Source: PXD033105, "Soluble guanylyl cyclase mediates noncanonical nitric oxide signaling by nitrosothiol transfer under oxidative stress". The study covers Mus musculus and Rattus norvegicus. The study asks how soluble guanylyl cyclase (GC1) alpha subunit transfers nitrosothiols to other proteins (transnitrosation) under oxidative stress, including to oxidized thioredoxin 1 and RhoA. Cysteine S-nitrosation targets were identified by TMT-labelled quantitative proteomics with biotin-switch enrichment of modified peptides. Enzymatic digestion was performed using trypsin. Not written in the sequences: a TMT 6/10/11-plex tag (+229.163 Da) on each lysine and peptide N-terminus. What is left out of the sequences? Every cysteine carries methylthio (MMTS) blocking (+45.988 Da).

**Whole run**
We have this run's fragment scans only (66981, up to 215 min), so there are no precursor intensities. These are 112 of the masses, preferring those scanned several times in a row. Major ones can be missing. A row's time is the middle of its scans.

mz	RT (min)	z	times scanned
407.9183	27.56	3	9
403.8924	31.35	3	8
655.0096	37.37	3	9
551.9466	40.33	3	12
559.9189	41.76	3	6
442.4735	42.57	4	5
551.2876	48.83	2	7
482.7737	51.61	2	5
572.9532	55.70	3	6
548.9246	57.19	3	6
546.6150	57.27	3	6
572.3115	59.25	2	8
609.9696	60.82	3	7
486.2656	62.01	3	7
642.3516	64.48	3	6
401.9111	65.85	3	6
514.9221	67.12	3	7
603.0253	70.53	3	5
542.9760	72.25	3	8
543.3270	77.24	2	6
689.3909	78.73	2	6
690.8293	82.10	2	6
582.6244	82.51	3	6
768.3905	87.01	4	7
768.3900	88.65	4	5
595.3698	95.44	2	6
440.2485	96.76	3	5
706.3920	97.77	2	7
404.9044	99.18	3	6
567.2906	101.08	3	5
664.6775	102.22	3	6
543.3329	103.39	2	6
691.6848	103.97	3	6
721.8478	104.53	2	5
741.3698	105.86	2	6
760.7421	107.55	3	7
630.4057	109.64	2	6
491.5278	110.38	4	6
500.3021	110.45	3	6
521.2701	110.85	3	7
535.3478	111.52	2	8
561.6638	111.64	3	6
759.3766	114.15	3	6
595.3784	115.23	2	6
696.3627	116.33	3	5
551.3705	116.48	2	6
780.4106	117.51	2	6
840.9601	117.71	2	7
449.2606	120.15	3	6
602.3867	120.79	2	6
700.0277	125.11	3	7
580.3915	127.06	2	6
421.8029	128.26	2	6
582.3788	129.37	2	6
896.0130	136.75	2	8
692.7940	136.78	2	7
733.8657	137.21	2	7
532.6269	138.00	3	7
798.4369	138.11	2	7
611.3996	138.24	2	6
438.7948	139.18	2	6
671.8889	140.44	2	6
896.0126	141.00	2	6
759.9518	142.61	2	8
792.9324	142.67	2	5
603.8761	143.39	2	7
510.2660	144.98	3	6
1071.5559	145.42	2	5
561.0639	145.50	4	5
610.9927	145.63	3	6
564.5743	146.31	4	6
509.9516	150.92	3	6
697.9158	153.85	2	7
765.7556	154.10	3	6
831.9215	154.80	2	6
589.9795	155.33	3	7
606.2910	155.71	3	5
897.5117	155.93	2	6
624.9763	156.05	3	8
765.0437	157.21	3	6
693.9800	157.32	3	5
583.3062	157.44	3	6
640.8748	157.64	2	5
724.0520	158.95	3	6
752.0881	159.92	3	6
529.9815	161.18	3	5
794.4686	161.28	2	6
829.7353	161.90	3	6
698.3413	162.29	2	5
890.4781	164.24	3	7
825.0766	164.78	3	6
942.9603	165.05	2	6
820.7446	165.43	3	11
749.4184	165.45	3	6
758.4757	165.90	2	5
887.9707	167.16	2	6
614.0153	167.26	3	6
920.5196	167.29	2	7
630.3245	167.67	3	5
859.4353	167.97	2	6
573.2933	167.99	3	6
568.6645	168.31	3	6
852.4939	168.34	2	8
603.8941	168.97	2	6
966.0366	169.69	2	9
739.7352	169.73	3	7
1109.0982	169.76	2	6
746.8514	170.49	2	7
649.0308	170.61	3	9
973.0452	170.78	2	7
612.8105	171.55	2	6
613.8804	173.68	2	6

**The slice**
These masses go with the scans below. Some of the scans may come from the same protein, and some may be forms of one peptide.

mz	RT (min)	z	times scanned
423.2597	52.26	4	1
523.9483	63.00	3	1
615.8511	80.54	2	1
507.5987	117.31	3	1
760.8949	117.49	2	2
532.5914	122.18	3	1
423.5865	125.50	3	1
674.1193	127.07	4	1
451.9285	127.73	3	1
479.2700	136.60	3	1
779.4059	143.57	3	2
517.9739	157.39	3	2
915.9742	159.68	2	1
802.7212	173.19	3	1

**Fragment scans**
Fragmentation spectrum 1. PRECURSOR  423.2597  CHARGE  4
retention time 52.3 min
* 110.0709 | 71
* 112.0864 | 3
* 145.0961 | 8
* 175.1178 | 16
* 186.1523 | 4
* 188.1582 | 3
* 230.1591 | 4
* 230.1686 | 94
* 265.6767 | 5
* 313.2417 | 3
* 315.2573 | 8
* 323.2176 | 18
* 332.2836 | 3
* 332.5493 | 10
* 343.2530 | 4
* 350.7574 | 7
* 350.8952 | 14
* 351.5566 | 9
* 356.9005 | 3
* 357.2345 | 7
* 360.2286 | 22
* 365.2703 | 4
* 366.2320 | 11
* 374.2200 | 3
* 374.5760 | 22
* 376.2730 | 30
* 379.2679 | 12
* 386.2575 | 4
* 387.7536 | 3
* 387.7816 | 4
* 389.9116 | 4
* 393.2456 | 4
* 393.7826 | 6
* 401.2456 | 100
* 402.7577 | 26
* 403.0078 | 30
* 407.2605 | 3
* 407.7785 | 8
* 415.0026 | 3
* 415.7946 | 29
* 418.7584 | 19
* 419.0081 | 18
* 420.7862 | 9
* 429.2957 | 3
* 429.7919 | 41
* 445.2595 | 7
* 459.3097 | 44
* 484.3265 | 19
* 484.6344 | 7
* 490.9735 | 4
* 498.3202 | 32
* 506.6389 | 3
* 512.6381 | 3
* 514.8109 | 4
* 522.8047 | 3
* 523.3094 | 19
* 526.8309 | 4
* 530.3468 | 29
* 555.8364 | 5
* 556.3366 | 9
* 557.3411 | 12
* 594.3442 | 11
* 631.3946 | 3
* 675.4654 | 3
Match: IKGTHTAM[+15.9949]K [confident, 99%]
Fragment annotation:
| m/z | ion |
|---|---|
| 376.27 | y1 +K |
| 523.31 | y2 +M[+15.9949] |
| 594.34 | y3 +A |
| 343.25 | b1 +I |
| 350.76 | b2^2+ +K |
| 379.27 | b3^2+ +G |
| 429.79 | b4^2+ +T |
| 498.32 | b5^2+ +H |
| 332.55 | b5^3+ |
| 366.23 | b6^3+ +T |
| 389.91 | b7^3+ +A |
| 459.31 | y2-64 |
| 530.35 | y3-64 |
| 631.39 | y4-64 |
| 420.79 | b4-18^2+ |
| 315.26 | a1 |
| 407.26 | parent-64^4+ |
| 418.76 | parent-18^4+ |
| 419.01 | parent-17^4+ |
| 110.07 | imm(H) |
| 230.17 | cleaved tag |

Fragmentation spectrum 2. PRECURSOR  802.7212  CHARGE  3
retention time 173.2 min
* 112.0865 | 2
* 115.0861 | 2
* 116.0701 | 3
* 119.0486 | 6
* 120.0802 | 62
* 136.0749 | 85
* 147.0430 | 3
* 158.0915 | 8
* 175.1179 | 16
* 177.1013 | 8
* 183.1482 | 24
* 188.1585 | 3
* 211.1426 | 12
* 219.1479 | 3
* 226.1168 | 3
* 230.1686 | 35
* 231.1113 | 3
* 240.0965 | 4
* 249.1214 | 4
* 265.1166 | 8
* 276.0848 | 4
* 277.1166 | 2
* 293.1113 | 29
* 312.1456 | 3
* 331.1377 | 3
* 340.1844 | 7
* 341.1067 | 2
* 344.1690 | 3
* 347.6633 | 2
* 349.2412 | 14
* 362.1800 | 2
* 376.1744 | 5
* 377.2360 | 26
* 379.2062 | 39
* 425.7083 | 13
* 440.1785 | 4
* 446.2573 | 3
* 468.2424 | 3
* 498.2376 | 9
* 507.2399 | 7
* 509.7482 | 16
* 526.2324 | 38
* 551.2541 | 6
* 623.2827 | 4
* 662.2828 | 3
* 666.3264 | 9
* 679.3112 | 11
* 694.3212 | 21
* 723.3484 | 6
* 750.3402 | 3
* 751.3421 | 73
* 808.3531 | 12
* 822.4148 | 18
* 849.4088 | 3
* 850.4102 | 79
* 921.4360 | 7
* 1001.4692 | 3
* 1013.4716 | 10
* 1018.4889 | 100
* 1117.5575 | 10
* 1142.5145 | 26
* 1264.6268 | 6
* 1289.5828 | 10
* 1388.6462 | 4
Match: FCPAGVYEFVPLEQGDGFR [fairly confident, 90%]
Fragment annotation:
| m/z | ion |
|---|---|
| 175.12 | y1 +R |
| 379.21 | y3 +GF |
| 551.25 | y5 +GD |
| 679.31 | y6 +Q |
| 808.35 | y7 +E |
| 921.44 | y8 +L |
| 1018.49 | y9 +P |
| 509.75 | y9^2+ |
| 1117.56 | y10 +V |
| 1264.63 | y11 +F |
| 377.24 | b1 +F |
| 526.23 | b2 +C |
| 623.28 | b3 +P |
| 694.32 | b4 +A |
| 751.34 | b5 +G |
| 850.41 | b6 +V |
| 1013.47 | b7 +Y |
| 1142.51 | b8 +E |
| 1289.58 | b9 +F |
| 1388.65 | b10 +V |
| 158.09 | y1-17 |
| 362.18 | y3-17 |
| 662.28 | y6-17 |
| 1001.47 | y9-17 |
| 349.24 | a1 |
| 498.24 | a2 |
| 666.33 | a4 |
| 723.35 | a5 |
| 822.41 | a6 |
| 183.15 | int PL-28 |
| 211.14 | int PL |
| 226.12 | int PAG |
| 249.12 | int EF-28 |
| 265.12 | int YE-28 |
| 277.12 | int EF |
| 293.11 | int YE |
| 340.18 | int PLE |
| 440.18 | int YEF |
| 468.24 | int PLEQ |
| 112.09 | imm(R-17) |
| 120.08 | imm(F) |
| 136.07 | imm(Y) |
| 230.17 | cleaved tag |

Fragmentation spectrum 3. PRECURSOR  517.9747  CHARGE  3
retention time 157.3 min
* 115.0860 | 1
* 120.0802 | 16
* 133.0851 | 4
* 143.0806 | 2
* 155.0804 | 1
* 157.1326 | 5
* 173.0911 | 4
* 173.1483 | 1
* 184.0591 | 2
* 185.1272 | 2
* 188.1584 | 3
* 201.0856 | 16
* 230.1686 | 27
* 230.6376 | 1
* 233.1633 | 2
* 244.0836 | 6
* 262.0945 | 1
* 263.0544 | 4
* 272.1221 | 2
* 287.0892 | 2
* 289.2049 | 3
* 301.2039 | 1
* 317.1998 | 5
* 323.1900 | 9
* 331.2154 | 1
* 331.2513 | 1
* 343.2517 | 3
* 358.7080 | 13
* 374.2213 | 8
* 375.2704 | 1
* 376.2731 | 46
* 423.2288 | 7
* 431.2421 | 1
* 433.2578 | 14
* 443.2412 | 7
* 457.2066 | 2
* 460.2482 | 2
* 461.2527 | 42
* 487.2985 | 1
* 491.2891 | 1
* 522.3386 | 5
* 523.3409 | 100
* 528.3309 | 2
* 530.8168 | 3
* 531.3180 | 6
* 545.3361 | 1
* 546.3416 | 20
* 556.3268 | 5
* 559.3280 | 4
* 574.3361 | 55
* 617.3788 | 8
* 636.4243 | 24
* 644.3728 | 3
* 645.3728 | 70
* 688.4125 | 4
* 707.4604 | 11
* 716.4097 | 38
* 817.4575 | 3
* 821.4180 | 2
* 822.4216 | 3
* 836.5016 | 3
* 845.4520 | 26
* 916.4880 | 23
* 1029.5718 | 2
Match: SGSLAAEAIFK [confident, 99%]
Fragment annotation:
| m/z | ion |
|---|---|
| 376.27 | y1 +K |
| 523.34 | y2 +F |
| 636.42 | y3 +I |
| 707.46 | y4 +A |
| 836.50 | y5 +E |
| 317.20 | b1 +S |
| 374.22 | b2 +G |
| 461.25 | b3 +S |
| 574.34 | b4 +L |
| 645.37 | b5 +A |
| 716.41 | b6 +A |
| 845.45 | b7 +E |
| 916.49 | b8 +A |
| 1029.57 | b9 +I |
| 443.24 | b3-18 |
| 556.33 | b4-18 |
| 289.20 | a1 |
| 433.26 | a3 |
| 546.34 | a4 |
| 617.38 | a5 |
| 688.41 | a6 |
| 817.46 | a7 |
| 115.09 | int AA-28 |
| 143.08 | int AA |
| 157.13 | int LA-28 |
| 173.09 | int AE-28 |
| 185.13 | int LA |
| 201.09 | int AE |
| 272.12 | int AAE |
| 120.08 | imm(F) |
| 230.17 | cleaved tag |

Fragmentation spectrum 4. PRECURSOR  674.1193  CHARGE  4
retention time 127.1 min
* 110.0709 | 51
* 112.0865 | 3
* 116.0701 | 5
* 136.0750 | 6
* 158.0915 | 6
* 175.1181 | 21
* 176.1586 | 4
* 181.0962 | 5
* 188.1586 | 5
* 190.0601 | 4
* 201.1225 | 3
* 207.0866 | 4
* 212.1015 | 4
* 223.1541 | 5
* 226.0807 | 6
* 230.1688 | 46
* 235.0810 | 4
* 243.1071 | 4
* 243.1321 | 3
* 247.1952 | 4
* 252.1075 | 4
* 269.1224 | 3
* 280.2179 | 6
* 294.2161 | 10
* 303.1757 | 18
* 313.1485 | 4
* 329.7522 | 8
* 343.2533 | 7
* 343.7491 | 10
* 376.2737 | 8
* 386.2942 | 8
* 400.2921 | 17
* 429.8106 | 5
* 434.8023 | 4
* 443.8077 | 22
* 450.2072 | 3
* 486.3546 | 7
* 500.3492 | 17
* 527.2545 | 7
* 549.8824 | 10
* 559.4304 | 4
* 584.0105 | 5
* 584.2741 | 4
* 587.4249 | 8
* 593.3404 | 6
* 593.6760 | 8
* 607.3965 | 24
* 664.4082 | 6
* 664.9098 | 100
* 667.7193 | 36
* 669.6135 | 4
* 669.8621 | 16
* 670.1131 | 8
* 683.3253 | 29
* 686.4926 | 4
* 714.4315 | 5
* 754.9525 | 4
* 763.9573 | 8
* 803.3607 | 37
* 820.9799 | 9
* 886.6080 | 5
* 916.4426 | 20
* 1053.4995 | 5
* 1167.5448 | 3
Match: KVLSLVDDPTNHIENQEQR [confident, 99%]
Fragment annotation:
| m/z | ion |
|---|---|
| 175.12 | y1 +R |
| 303.18 | y2 +Q |
| 803.36 | y6 |
| 916.44 | y7 +I |
| 1053.50 | y8 +H |
| 527.25 | y8^2+ |
| 1167.54 | y9 +N |
| 584.27 | y9^2+ |
| 683.33 | y11^2+ +PT |
| 587.42 | b1 +K |
| 294.22 | b1^2+ |
| 686.49 | b2 +V |
| 343.75 | b2^2+ |
| 400.29 | b3^2+ +L |
| 886.61 | b4 +S |
| 443.81 | b4^2+ |
| 500.35 | b5^2+ +L |
| 549.88 | b6^2+ +V |
| 607.40 | b7^2+ +D |
| 664.91 | b8^2+ +D |
| 763.96 | b10^2+ +PT |
| 820.98 | b11^2+ +N |
| 593.34 | b12^3+ +H |
| 158.09 | y1-17 |
| 450.21 | y7-17^2+ |
| 434.80 | b4-18^2+ |
| 754.95 | b10-18^2+ |
| 559.43 | a1 |
| 669.61 | parent-18^4+ |
| 669.86 | parent-17^4+ |
| 201.12 | int LS |
| 243.11 | int NQ |
| 243.13 | int IE |
| 252.11 | int NH |
| 313.15 | int PTN |
| 110.07 | imm(H) |
| 112.09 | imm(R-17) |
| 230.17 | cleaved tag |
| 593.68 | b12^3+ M+1 |
| 670.11 | parent-17^4+ M+1 |

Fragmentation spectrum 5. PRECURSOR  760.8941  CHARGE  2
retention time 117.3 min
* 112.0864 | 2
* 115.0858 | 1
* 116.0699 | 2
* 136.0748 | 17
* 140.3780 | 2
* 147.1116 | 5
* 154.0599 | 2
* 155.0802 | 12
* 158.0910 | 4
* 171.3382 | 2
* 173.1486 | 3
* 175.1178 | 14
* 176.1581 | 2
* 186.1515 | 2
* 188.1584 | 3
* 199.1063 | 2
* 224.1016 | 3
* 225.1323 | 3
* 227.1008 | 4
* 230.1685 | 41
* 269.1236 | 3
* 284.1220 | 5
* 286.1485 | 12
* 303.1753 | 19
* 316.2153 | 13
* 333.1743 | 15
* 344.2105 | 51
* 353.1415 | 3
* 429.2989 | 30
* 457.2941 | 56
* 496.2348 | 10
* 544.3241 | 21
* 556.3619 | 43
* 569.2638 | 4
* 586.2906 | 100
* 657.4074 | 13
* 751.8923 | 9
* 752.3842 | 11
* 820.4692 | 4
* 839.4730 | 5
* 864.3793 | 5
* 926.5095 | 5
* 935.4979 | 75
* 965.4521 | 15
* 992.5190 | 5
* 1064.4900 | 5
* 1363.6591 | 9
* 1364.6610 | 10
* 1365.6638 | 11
Match: NLSIYDGPEQR [confident, 99%]
Fragment annotation:
| m/z | ion |
|---|---|
| 175.12 | y1 +R |
| 303.18 | y2 +Q |
| 586.29 | y5 +GPE |
| 864.38 | y7 +YD |
| 1064.49 | y9 +SI |
| 344.21 | b1 +N |
| 457.29 | b2 +L |
| 544.32 | b3 +S |
| 657.41 | b4 +I |
| 820.47 | b5 +Y |
| 935.50 | b6 +D |
| 992.52 | b7 +G |
| 158.09 | y1-17 |
| 286.15 | y2-17 |
| 569.26 | y5-17 |
| 316.22 | a1 |
| 429.30 | a2 |
| 751.89 | parent-18^2+ |
| 752.38 | parent-17^2+ |
| 155.08 | int GP |
| 199.11 | int PE-28 |
| 227.10 | int PE |
| 284.12 | int GPE |
| 112.09 | imm(R-17) |
| 136.07 | imm(Y) |
| 230.17 | cleaved tag |

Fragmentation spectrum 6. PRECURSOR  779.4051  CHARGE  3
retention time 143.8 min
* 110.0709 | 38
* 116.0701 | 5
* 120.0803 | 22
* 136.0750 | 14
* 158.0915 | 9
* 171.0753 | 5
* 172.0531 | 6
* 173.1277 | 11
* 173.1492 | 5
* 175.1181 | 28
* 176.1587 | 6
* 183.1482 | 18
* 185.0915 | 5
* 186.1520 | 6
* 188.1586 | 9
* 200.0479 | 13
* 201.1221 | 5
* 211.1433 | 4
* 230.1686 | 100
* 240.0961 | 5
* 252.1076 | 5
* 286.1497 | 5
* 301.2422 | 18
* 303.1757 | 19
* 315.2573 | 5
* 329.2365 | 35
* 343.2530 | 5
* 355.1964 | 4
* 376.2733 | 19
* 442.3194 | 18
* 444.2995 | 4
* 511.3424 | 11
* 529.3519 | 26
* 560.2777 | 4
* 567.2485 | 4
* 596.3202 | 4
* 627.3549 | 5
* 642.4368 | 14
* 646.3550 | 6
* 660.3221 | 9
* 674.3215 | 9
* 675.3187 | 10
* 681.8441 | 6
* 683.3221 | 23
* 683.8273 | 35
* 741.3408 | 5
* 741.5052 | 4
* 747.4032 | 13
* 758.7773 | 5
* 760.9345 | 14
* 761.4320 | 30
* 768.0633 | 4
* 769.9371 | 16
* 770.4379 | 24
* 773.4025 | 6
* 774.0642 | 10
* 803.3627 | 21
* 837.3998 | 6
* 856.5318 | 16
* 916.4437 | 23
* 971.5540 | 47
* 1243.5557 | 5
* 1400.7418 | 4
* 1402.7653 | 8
Relative to scan 4, this peptide measures about 357.25 Da lighter. The peaks in common include scan 4's y1, y2, y6, y7 and y11^2+. Shifted by that mass: scan 4's b2 to 329.24 (b1 here), b4 to 529.35 (b3 here).
Match: VLSLVDDPTNHIENQEQR [confident, 99%]
Fragment annotation:
| m/z | ion |
|---|---|
| 175.12 | y1 +R |
| 303.18 | y2 +Q |
| 560.28 | y4 +QE |
| 674.32 | y5 +N |
| 803.36 | y6 +E |
| 916.44 | y7 +I |
| 683.32 | y11^2+ |
| 329.24 | b1 +V |
| 442.32 | b2 +L |
| 529.35 | b3 +S |
| 642.44 | b4 +L |
| 741.51 | b5 +V |
| 856.53 | b6 +D |
| 971.55 | b7 +D |
| 158.09 | y1-17 |
| 286.15 | y2-17 |
| 511.34 | b3-18 |
| 1402.77 | b11-18 |
| 301.24 | a1 |
| 773.40 | parent-18^3+ |
| 173.13 | int LS-28 |
| 201.12 | int LS |
| 252.11 | int NH |
| 110.07 | imm(H) |
| 230.17 | cleaved tag |
| 683.83 | y11^2+ M+1 |

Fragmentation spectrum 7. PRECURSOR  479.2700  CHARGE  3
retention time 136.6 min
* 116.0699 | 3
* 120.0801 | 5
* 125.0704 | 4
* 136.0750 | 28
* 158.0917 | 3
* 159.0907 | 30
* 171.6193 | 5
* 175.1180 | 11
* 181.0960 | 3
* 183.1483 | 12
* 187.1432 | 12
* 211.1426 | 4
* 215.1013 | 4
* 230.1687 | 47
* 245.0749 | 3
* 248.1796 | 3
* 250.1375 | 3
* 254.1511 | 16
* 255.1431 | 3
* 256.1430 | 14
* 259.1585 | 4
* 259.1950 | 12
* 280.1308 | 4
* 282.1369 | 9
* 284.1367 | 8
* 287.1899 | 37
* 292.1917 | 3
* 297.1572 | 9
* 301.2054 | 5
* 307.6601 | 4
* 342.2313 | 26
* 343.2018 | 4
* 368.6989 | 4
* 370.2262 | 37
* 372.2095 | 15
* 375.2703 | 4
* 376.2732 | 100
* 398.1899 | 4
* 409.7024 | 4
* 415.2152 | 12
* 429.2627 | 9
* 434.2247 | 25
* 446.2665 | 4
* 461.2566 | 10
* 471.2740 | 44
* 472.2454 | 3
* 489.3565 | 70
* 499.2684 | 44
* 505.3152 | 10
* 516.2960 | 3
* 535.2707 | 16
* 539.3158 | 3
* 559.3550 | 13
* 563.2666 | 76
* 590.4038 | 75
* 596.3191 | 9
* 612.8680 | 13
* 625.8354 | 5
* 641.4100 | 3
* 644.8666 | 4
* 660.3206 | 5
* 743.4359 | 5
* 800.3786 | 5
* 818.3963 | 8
Match: GM[+15.9949]EPWTLK [confident, 99%]
Fragment annotation:
| m/z | ion |
|---|---|
| 376.27 | y1 +K |
| 489.36 | y2 +L |
| 590.40 | y3 +T |
| 287.19 | b1 +G |
| 434.22 | b2 +M[+15.9949] |
| 563.27 | b3 +E |
| 660.32 | b4 +P |
| 370.23 | b2-64 |
| 499.27 | b3-64 |
| 596.32 | b4-64 |
| 259.20 | a1 |
| 535.27 | a3 |
| 256.14 | int PW-28 |
| 284.14 | int PW |
| 159.09 | imm(W) |
| 230.17 | cleaved tag |

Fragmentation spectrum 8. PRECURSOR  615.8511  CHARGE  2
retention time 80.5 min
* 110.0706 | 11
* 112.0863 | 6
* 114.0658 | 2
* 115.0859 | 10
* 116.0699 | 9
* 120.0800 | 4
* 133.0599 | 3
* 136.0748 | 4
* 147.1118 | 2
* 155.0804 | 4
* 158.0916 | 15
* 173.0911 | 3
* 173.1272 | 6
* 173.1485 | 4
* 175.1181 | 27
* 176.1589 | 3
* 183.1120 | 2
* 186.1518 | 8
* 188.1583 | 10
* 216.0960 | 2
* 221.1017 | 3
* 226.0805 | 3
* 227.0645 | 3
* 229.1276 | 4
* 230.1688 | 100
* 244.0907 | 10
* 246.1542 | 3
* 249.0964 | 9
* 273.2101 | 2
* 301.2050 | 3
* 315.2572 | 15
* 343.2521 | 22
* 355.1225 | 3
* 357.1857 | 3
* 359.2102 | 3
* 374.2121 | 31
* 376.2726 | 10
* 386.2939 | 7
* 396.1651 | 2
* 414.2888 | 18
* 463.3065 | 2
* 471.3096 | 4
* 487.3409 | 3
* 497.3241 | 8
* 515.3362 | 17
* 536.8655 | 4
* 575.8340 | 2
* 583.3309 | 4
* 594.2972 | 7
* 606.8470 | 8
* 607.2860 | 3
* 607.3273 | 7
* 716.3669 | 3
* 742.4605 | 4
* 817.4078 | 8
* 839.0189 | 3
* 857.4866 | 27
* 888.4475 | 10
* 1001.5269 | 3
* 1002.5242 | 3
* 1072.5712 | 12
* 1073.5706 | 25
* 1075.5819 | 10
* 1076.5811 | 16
Match: LATVQDQAR [confident, 99%]
Fragment annotation:
| m/z | ion |
|---|---|
| 175.12 | y1 +R |
| 246.15 | y2 +A |
| 374.21 | y3 +Q |
| 716.37 | y6 +VQD |
| 817.41 | y7 +T |
| 888.45 | y8 +A |
| 343.25 | b1 +L |
| 414.29 | b2 +A |
| 515.34 | b3 +T |
| 742.46 | b5 +VQ |
| 857.49 | b6 +D |
| 158.09 | y1-17 |
| 229.13 | y2-17 |
| 357.19 | y3-17 |
| 497.32 | b3-18 |
| 315.26 | a1 |
| 386.29 | a2 |
| 487.34 | a3 |
| 606.85 | parent-18^2+ |
| 112.09 | imm(R-17) |
| 230.17 | cleaved tag |

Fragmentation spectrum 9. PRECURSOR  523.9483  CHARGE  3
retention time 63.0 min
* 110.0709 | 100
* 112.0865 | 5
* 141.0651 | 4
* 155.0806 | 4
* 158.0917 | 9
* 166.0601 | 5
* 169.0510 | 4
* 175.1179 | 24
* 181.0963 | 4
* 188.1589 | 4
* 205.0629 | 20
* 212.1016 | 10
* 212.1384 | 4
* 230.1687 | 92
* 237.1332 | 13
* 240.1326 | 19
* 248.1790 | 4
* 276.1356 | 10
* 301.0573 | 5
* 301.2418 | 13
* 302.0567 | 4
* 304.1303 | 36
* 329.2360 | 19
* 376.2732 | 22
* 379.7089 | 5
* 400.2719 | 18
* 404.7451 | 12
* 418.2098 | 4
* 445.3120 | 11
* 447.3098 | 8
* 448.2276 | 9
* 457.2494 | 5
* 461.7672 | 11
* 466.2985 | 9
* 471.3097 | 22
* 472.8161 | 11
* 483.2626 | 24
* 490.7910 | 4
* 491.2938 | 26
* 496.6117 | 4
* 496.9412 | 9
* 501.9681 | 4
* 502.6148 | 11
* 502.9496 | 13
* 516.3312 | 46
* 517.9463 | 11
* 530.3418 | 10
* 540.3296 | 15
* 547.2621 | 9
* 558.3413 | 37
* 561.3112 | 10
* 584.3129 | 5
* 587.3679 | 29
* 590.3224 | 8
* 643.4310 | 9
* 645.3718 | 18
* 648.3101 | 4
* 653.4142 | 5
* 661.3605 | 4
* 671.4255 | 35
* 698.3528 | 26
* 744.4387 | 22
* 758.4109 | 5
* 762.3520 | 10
Match: VAASLHNTPM[+15.9949]GAR [confident, 99%]
Fragment annotation:
| m/z | ion |
|---|---|
| 175.12 | y1 +R |
| 547.26 | y5 |
| 648.31 | y6 +T |
| 762.35 | y7 +N |
| 329.24 | b1 +V |
| 400.27 | b2 +A |
| 471.31 | b3 +A |
| 558.34 | b4 +S |
| 671.43 | b5 +L |
| 404.75 | b6^2+ +H |
| 461.77 | b7^2+ +N |
| 158.09 | y1-17 |
| 483.26 | y5-64 |
| 584.31 | y6-64 |
| 698.35 | y7-64 |
| 540.33 | b4-18 |
| 653.41 | b5-18 |
| 301.24 | a1 |
| 643.43 | a5 |
| 502.61 | parent-64^3+ |
| 517.95 | parent-18^3+ |
| 110.07 | imm(H) |
| 112.09 | imm(R-17) |
| 230.17 | cleaved tag |
| 502.95 | parent-64^3+ M+1 |

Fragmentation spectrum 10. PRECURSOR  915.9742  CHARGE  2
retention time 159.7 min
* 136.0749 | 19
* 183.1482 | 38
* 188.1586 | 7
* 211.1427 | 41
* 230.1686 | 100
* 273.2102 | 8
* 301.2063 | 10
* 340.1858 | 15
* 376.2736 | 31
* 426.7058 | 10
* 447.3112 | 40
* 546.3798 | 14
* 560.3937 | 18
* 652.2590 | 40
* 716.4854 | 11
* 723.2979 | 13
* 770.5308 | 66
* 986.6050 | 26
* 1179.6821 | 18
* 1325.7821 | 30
Match: ASCDAQTYGIGLK [confident, 99%]
Fragment annotation:
| m/z | ion |
|---|---|
| 376.27 | y1 +K |
| 546.38 | y3 +GL |
| 716.49 | y5 +GI |
| 1179.68 | y9 |
| 301.21 | b1 +A |
| 652.26 | b4 +SCD |
| 723.30 | b5 +A |
| 273.21 | a1 |
| 136.07 | imm(Y) |
| 230.17 | cleaved tag |

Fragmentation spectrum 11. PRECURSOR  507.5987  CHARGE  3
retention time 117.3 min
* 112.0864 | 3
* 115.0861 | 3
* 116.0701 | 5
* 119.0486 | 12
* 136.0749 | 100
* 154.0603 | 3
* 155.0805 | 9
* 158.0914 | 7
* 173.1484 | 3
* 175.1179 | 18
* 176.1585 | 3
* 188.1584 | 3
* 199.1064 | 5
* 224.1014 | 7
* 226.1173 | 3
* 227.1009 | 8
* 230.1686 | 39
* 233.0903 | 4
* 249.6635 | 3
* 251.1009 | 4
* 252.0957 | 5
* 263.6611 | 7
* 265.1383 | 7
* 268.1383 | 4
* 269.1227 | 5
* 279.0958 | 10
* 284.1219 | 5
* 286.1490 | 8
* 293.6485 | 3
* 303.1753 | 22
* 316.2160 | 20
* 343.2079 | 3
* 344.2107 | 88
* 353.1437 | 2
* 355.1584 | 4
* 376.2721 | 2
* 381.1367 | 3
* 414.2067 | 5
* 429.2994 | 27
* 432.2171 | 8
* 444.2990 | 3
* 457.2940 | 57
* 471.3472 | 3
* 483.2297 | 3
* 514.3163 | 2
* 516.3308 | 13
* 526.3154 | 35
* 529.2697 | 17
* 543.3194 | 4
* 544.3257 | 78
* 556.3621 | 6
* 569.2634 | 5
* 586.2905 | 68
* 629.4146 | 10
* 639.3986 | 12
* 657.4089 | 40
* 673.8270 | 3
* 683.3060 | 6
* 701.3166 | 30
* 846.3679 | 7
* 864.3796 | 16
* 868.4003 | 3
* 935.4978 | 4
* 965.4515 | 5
Same neutral mass as scan 5, at another charge and at about the same time. Recurring here: scan 5's b2, b3, b4, b6, y1, y2, y5 and y7.
Match: NLSIYDGPEQR [confident, 99%]
Fragment annotation:
| m/z | ion |
|---|---|
| 175.12 | y1 +R |
| 303.18 | y2 +Q |
| 432.22 | y3 +E |
| 529.27 | y4 +P |
| 265.14 | y4^2+ |
| 586.29 | y5 +G |
| 293.65 | y5^2+ |
| 701.32 | y6 +D |
| 864.38 | y7 +Y |
| 344.21 | b1 +N |
| 457.29 | b2 +L |
| 544.33 | b3 +S |
| 657.41 | b4 +I |
| 935.50 | b6 +YD |
| 158.09 | y1-17 |
| 286.15 | y2-17 |
| 414.21 | y3-18 |
| 569.26 | y5-17 |
| 683.31 | y6-18 |
| 846.37 | y7-18 |
| 526.32 | b3-18 |
| 639.40 | b4-18 |
| 316.22 | a1 |
| 429.30 | a2 |
| 516.33 | a3 |
| 629.41 | a4 |
| 155.08 | int GP |
| 199.11 | int PE-28 |
| 227.10 | int PE |
| 251.10 | int YD-28 |
| 279.10 | int YD |
| 284.12 | int GPE |
| 355.16 | int PEQ |
| 112.09 | imm(R-17) |
| 136.07 | imm(Y) |
| 230.17 | cleaved tag |

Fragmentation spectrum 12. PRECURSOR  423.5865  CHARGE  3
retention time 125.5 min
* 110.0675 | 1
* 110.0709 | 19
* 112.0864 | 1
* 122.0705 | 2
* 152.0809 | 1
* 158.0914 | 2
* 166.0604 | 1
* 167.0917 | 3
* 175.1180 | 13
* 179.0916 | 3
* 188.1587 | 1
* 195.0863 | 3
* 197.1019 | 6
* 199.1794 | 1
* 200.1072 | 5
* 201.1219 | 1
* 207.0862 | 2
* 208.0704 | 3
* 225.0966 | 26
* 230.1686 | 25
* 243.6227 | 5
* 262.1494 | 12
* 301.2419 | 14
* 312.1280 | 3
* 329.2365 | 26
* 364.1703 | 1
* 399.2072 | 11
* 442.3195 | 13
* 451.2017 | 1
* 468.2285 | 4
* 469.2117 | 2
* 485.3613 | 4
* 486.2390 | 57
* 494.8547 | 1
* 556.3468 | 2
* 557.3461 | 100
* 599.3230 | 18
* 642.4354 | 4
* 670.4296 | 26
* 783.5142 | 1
Match: VLDIISHSR [confident, 99%]
Fragment annotation:
| m/z | ion |
|---|---|
| 175.12 | y1 +R |
| 262.15 | y2 +S |
| 399.21 | y3 +H |
| 200.11 | y3^2+ |
| 486.24 | y4 +S |
| 243.62 | y4^2+ |
| 599.32 | y5 +I |
| 329.24 | b1 +V |
| 442.32 | b2 +L |
| 557.35 | b3 +D |
| 670.43 | b4 +I |
| 783.51 | b5 +I |
| 158.09 | y1-17 |
| 468.23 | y4-18 |
| 469.21 | y4-17 |
| 301.24 | a1 |
| 642.44 | a4 |
| 197.10 | int SH-28 |
| 201.12 | int IS |
| 207.09 | int SH-18 |
| 225.10 | int SH |
| 312.13 | int SHS |
| 110.07 | imm(H) |
| 112.09 | imm(R-17) |
| 230.17 | cleaved tag |

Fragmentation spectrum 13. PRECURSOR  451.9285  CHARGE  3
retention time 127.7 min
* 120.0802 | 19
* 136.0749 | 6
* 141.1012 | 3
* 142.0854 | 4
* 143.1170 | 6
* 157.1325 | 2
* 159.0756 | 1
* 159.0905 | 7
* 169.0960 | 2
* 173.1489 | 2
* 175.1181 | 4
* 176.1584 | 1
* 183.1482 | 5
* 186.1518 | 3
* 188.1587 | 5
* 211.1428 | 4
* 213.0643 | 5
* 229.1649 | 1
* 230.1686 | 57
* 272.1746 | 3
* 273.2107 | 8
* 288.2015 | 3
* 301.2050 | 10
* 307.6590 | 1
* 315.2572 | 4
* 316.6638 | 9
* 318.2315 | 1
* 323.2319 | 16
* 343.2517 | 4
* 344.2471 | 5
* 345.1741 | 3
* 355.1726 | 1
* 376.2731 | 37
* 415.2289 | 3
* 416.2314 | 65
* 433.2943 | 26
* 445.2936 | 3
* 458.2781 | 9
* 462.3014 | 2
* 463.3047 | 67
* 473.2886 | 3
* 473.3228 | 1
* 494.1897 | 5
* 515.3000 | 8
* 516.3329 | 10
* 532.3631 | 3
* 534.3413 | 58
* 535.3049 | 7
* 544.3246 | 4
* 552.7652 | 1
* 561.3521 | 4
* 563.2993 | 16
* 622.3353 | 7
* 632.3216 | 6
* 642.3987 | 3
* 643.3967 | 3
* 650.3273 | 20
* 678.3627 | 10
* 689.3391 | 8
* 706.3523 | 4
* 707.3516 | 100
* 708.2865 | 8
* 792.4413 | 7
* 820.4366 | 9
Match: ADFSGIASK [confident, 99%]
Fragment annotation:
| m/z | ion |
|---|---|
| 376.27 | y1 +K |
| 463.30 | y2 +S |
| 534.34 | y3 +A |
| 301.21 | b1 +A |
| 416.23 | b2 +D |
| 563.30 | b3 +F |
| 650.33 | b4 +S |
| 707.35 | b5 +G |
| 820.44 | b6 +I |
| 445.29 | y2-18 |
| 516.33 | y3-18 |
| 632.32 | b4-18 |
| 689.34 | b5-18 |
| 273.21 | a1 |
| 535.30 | a3 |
| 622.34 | a4 |
| 792.44 | a6 |
| 159.08 | int AS |
| 120.08 | imm(F) |
| 230.17 | cleaved tag |

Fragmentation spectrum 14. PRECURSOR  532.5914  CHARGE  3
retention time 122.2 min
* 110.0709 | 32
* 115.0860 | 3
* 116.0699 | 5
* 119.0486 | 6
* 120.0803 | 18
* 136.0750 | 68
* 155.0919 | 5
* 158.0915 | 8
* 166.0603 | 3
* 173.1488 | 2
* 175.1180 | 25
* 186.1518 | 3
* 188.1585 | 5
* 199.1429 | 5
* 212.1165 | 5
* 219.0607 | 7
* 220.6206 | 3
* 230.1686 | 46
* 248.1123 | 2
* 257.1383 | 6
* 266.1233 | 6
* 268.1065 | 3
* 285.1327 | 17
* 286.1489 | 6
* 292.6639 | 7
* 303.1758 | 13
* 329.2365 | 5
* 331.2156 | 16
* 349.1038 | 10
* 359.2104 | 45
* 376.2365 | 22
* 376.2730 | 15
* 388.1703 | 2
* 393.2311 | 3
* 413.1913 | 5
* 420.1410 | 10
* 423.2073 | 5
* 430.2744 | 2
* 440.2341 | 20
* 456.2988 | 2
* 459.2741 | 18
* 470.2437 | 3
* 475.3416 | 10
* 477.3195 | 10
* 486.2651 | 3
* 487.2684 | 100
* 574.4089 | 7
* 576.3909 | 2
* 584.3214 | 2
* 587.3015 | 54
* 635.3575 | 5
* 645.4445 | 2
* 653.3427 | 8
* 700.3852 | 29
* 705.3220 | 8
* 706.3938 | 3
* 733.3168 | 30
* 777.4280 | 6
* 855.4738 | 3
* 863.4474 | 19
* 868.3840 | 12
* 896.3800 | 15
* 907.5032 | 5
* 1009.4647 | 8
Match: EQPCYIFHQR [confident, 99%]
Fragment annotation:
| m/z | ion |
|---|---|
| 175.12 | y1 +R |
| 303.18 | y2 +Q |
| 440.23 | y3 +H |
| 220.62 | y3^2+ |
| 587.30 | y4 +F |
| 700.39 | y5 +I |
| 863.45 | y6 +Y |
| 413.19 | y9^3+ +QPC |
| 359.21 | b1 +E |
| 487.27 | b2 +Q |
| 584.32 | b3 +P |
| 733.32 | b4 +C |
| 896.38 | b5 +Y |
| 1009.46 | b6 +I |
| 158.09 | y1-17 |
| 286.15 | y2-17 |
| 423.21 | y3-17 |
| 470.24 | b2-17 |
| 331.22 | a1 |
| 459.27 | a2 |
| 705.32 | a4 |
| 868.38 | a5 |
| 257.14 | int FH-28 |
| 266.12 | int HQ |
| 285.13 | int FH |
| 110.07 | imm(H) |
| 120.08 | imm(F) |
| 136.08 | imm(Y) |
| 230.17 | cleaved tag |

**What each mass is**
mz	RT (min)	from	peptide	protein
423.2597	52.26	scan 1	IKGTHTAM[+15.9949]K	Etfdh
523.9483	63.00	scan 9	VAASLHNTPM[+15.9949]GAR	Abt1
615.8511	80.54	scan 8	LATVQDQAR	Abt1
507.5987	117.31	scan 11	NLSIYDGPEQR	Etfdh
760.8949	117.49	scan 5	NLSIYDGPEQR	Etfdh
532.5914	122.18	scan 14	EQPCYIFHQR	Mrpl37
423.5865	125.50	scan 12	VLDIISHSR	Mrpl37
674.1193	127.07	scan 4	KVLSLVDDPTNHIENQEQR	Mrpl37
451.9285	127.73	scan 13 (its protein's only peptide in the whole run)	ADFSGIASK	Serpinb6a (rests on one peptide)
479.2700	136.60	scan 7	GM[+15.9949]EPWTLK	Etfdh
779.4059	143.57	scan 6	VLSLVDDPTNHIENQEQR	Mrpl37
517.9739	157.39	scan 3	SGSLAAEAIFK	Etfdh
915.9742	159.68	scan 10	ASCDAQTYGIGLK	Etfdh
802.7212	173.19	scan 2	FCPAGVYEFVPLEQGDGFR	Etfdh

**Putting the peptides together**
- Scans 1, 2, 3, 5, 7, 10 and 11: 6 peptides of Electron transfer flavoprotein-ubiquinone oxidoreductase, mitochondrial (Etfdh, Q6UPE1, Rattus norvegicus). These scans cover residues 263-275, 396-415, 479-486 and 548-577 of its 616 residues.
- Scans 4, 6, 12 and 14: 4 peptides of Large ribosomal subunit protein mL37 (Mrpl37, Q6AXT0, Rattus norvegicus). These scans cover residues 101-110 and 135-162 of its 423 residues.
- Scans 8 and 9: 2 peptides of Activator of basal transcription 1 (Abt1, Q4KLM5, Rattus norvegicus). These scans cover residues 123-135 and 238-246 of its 268 residues.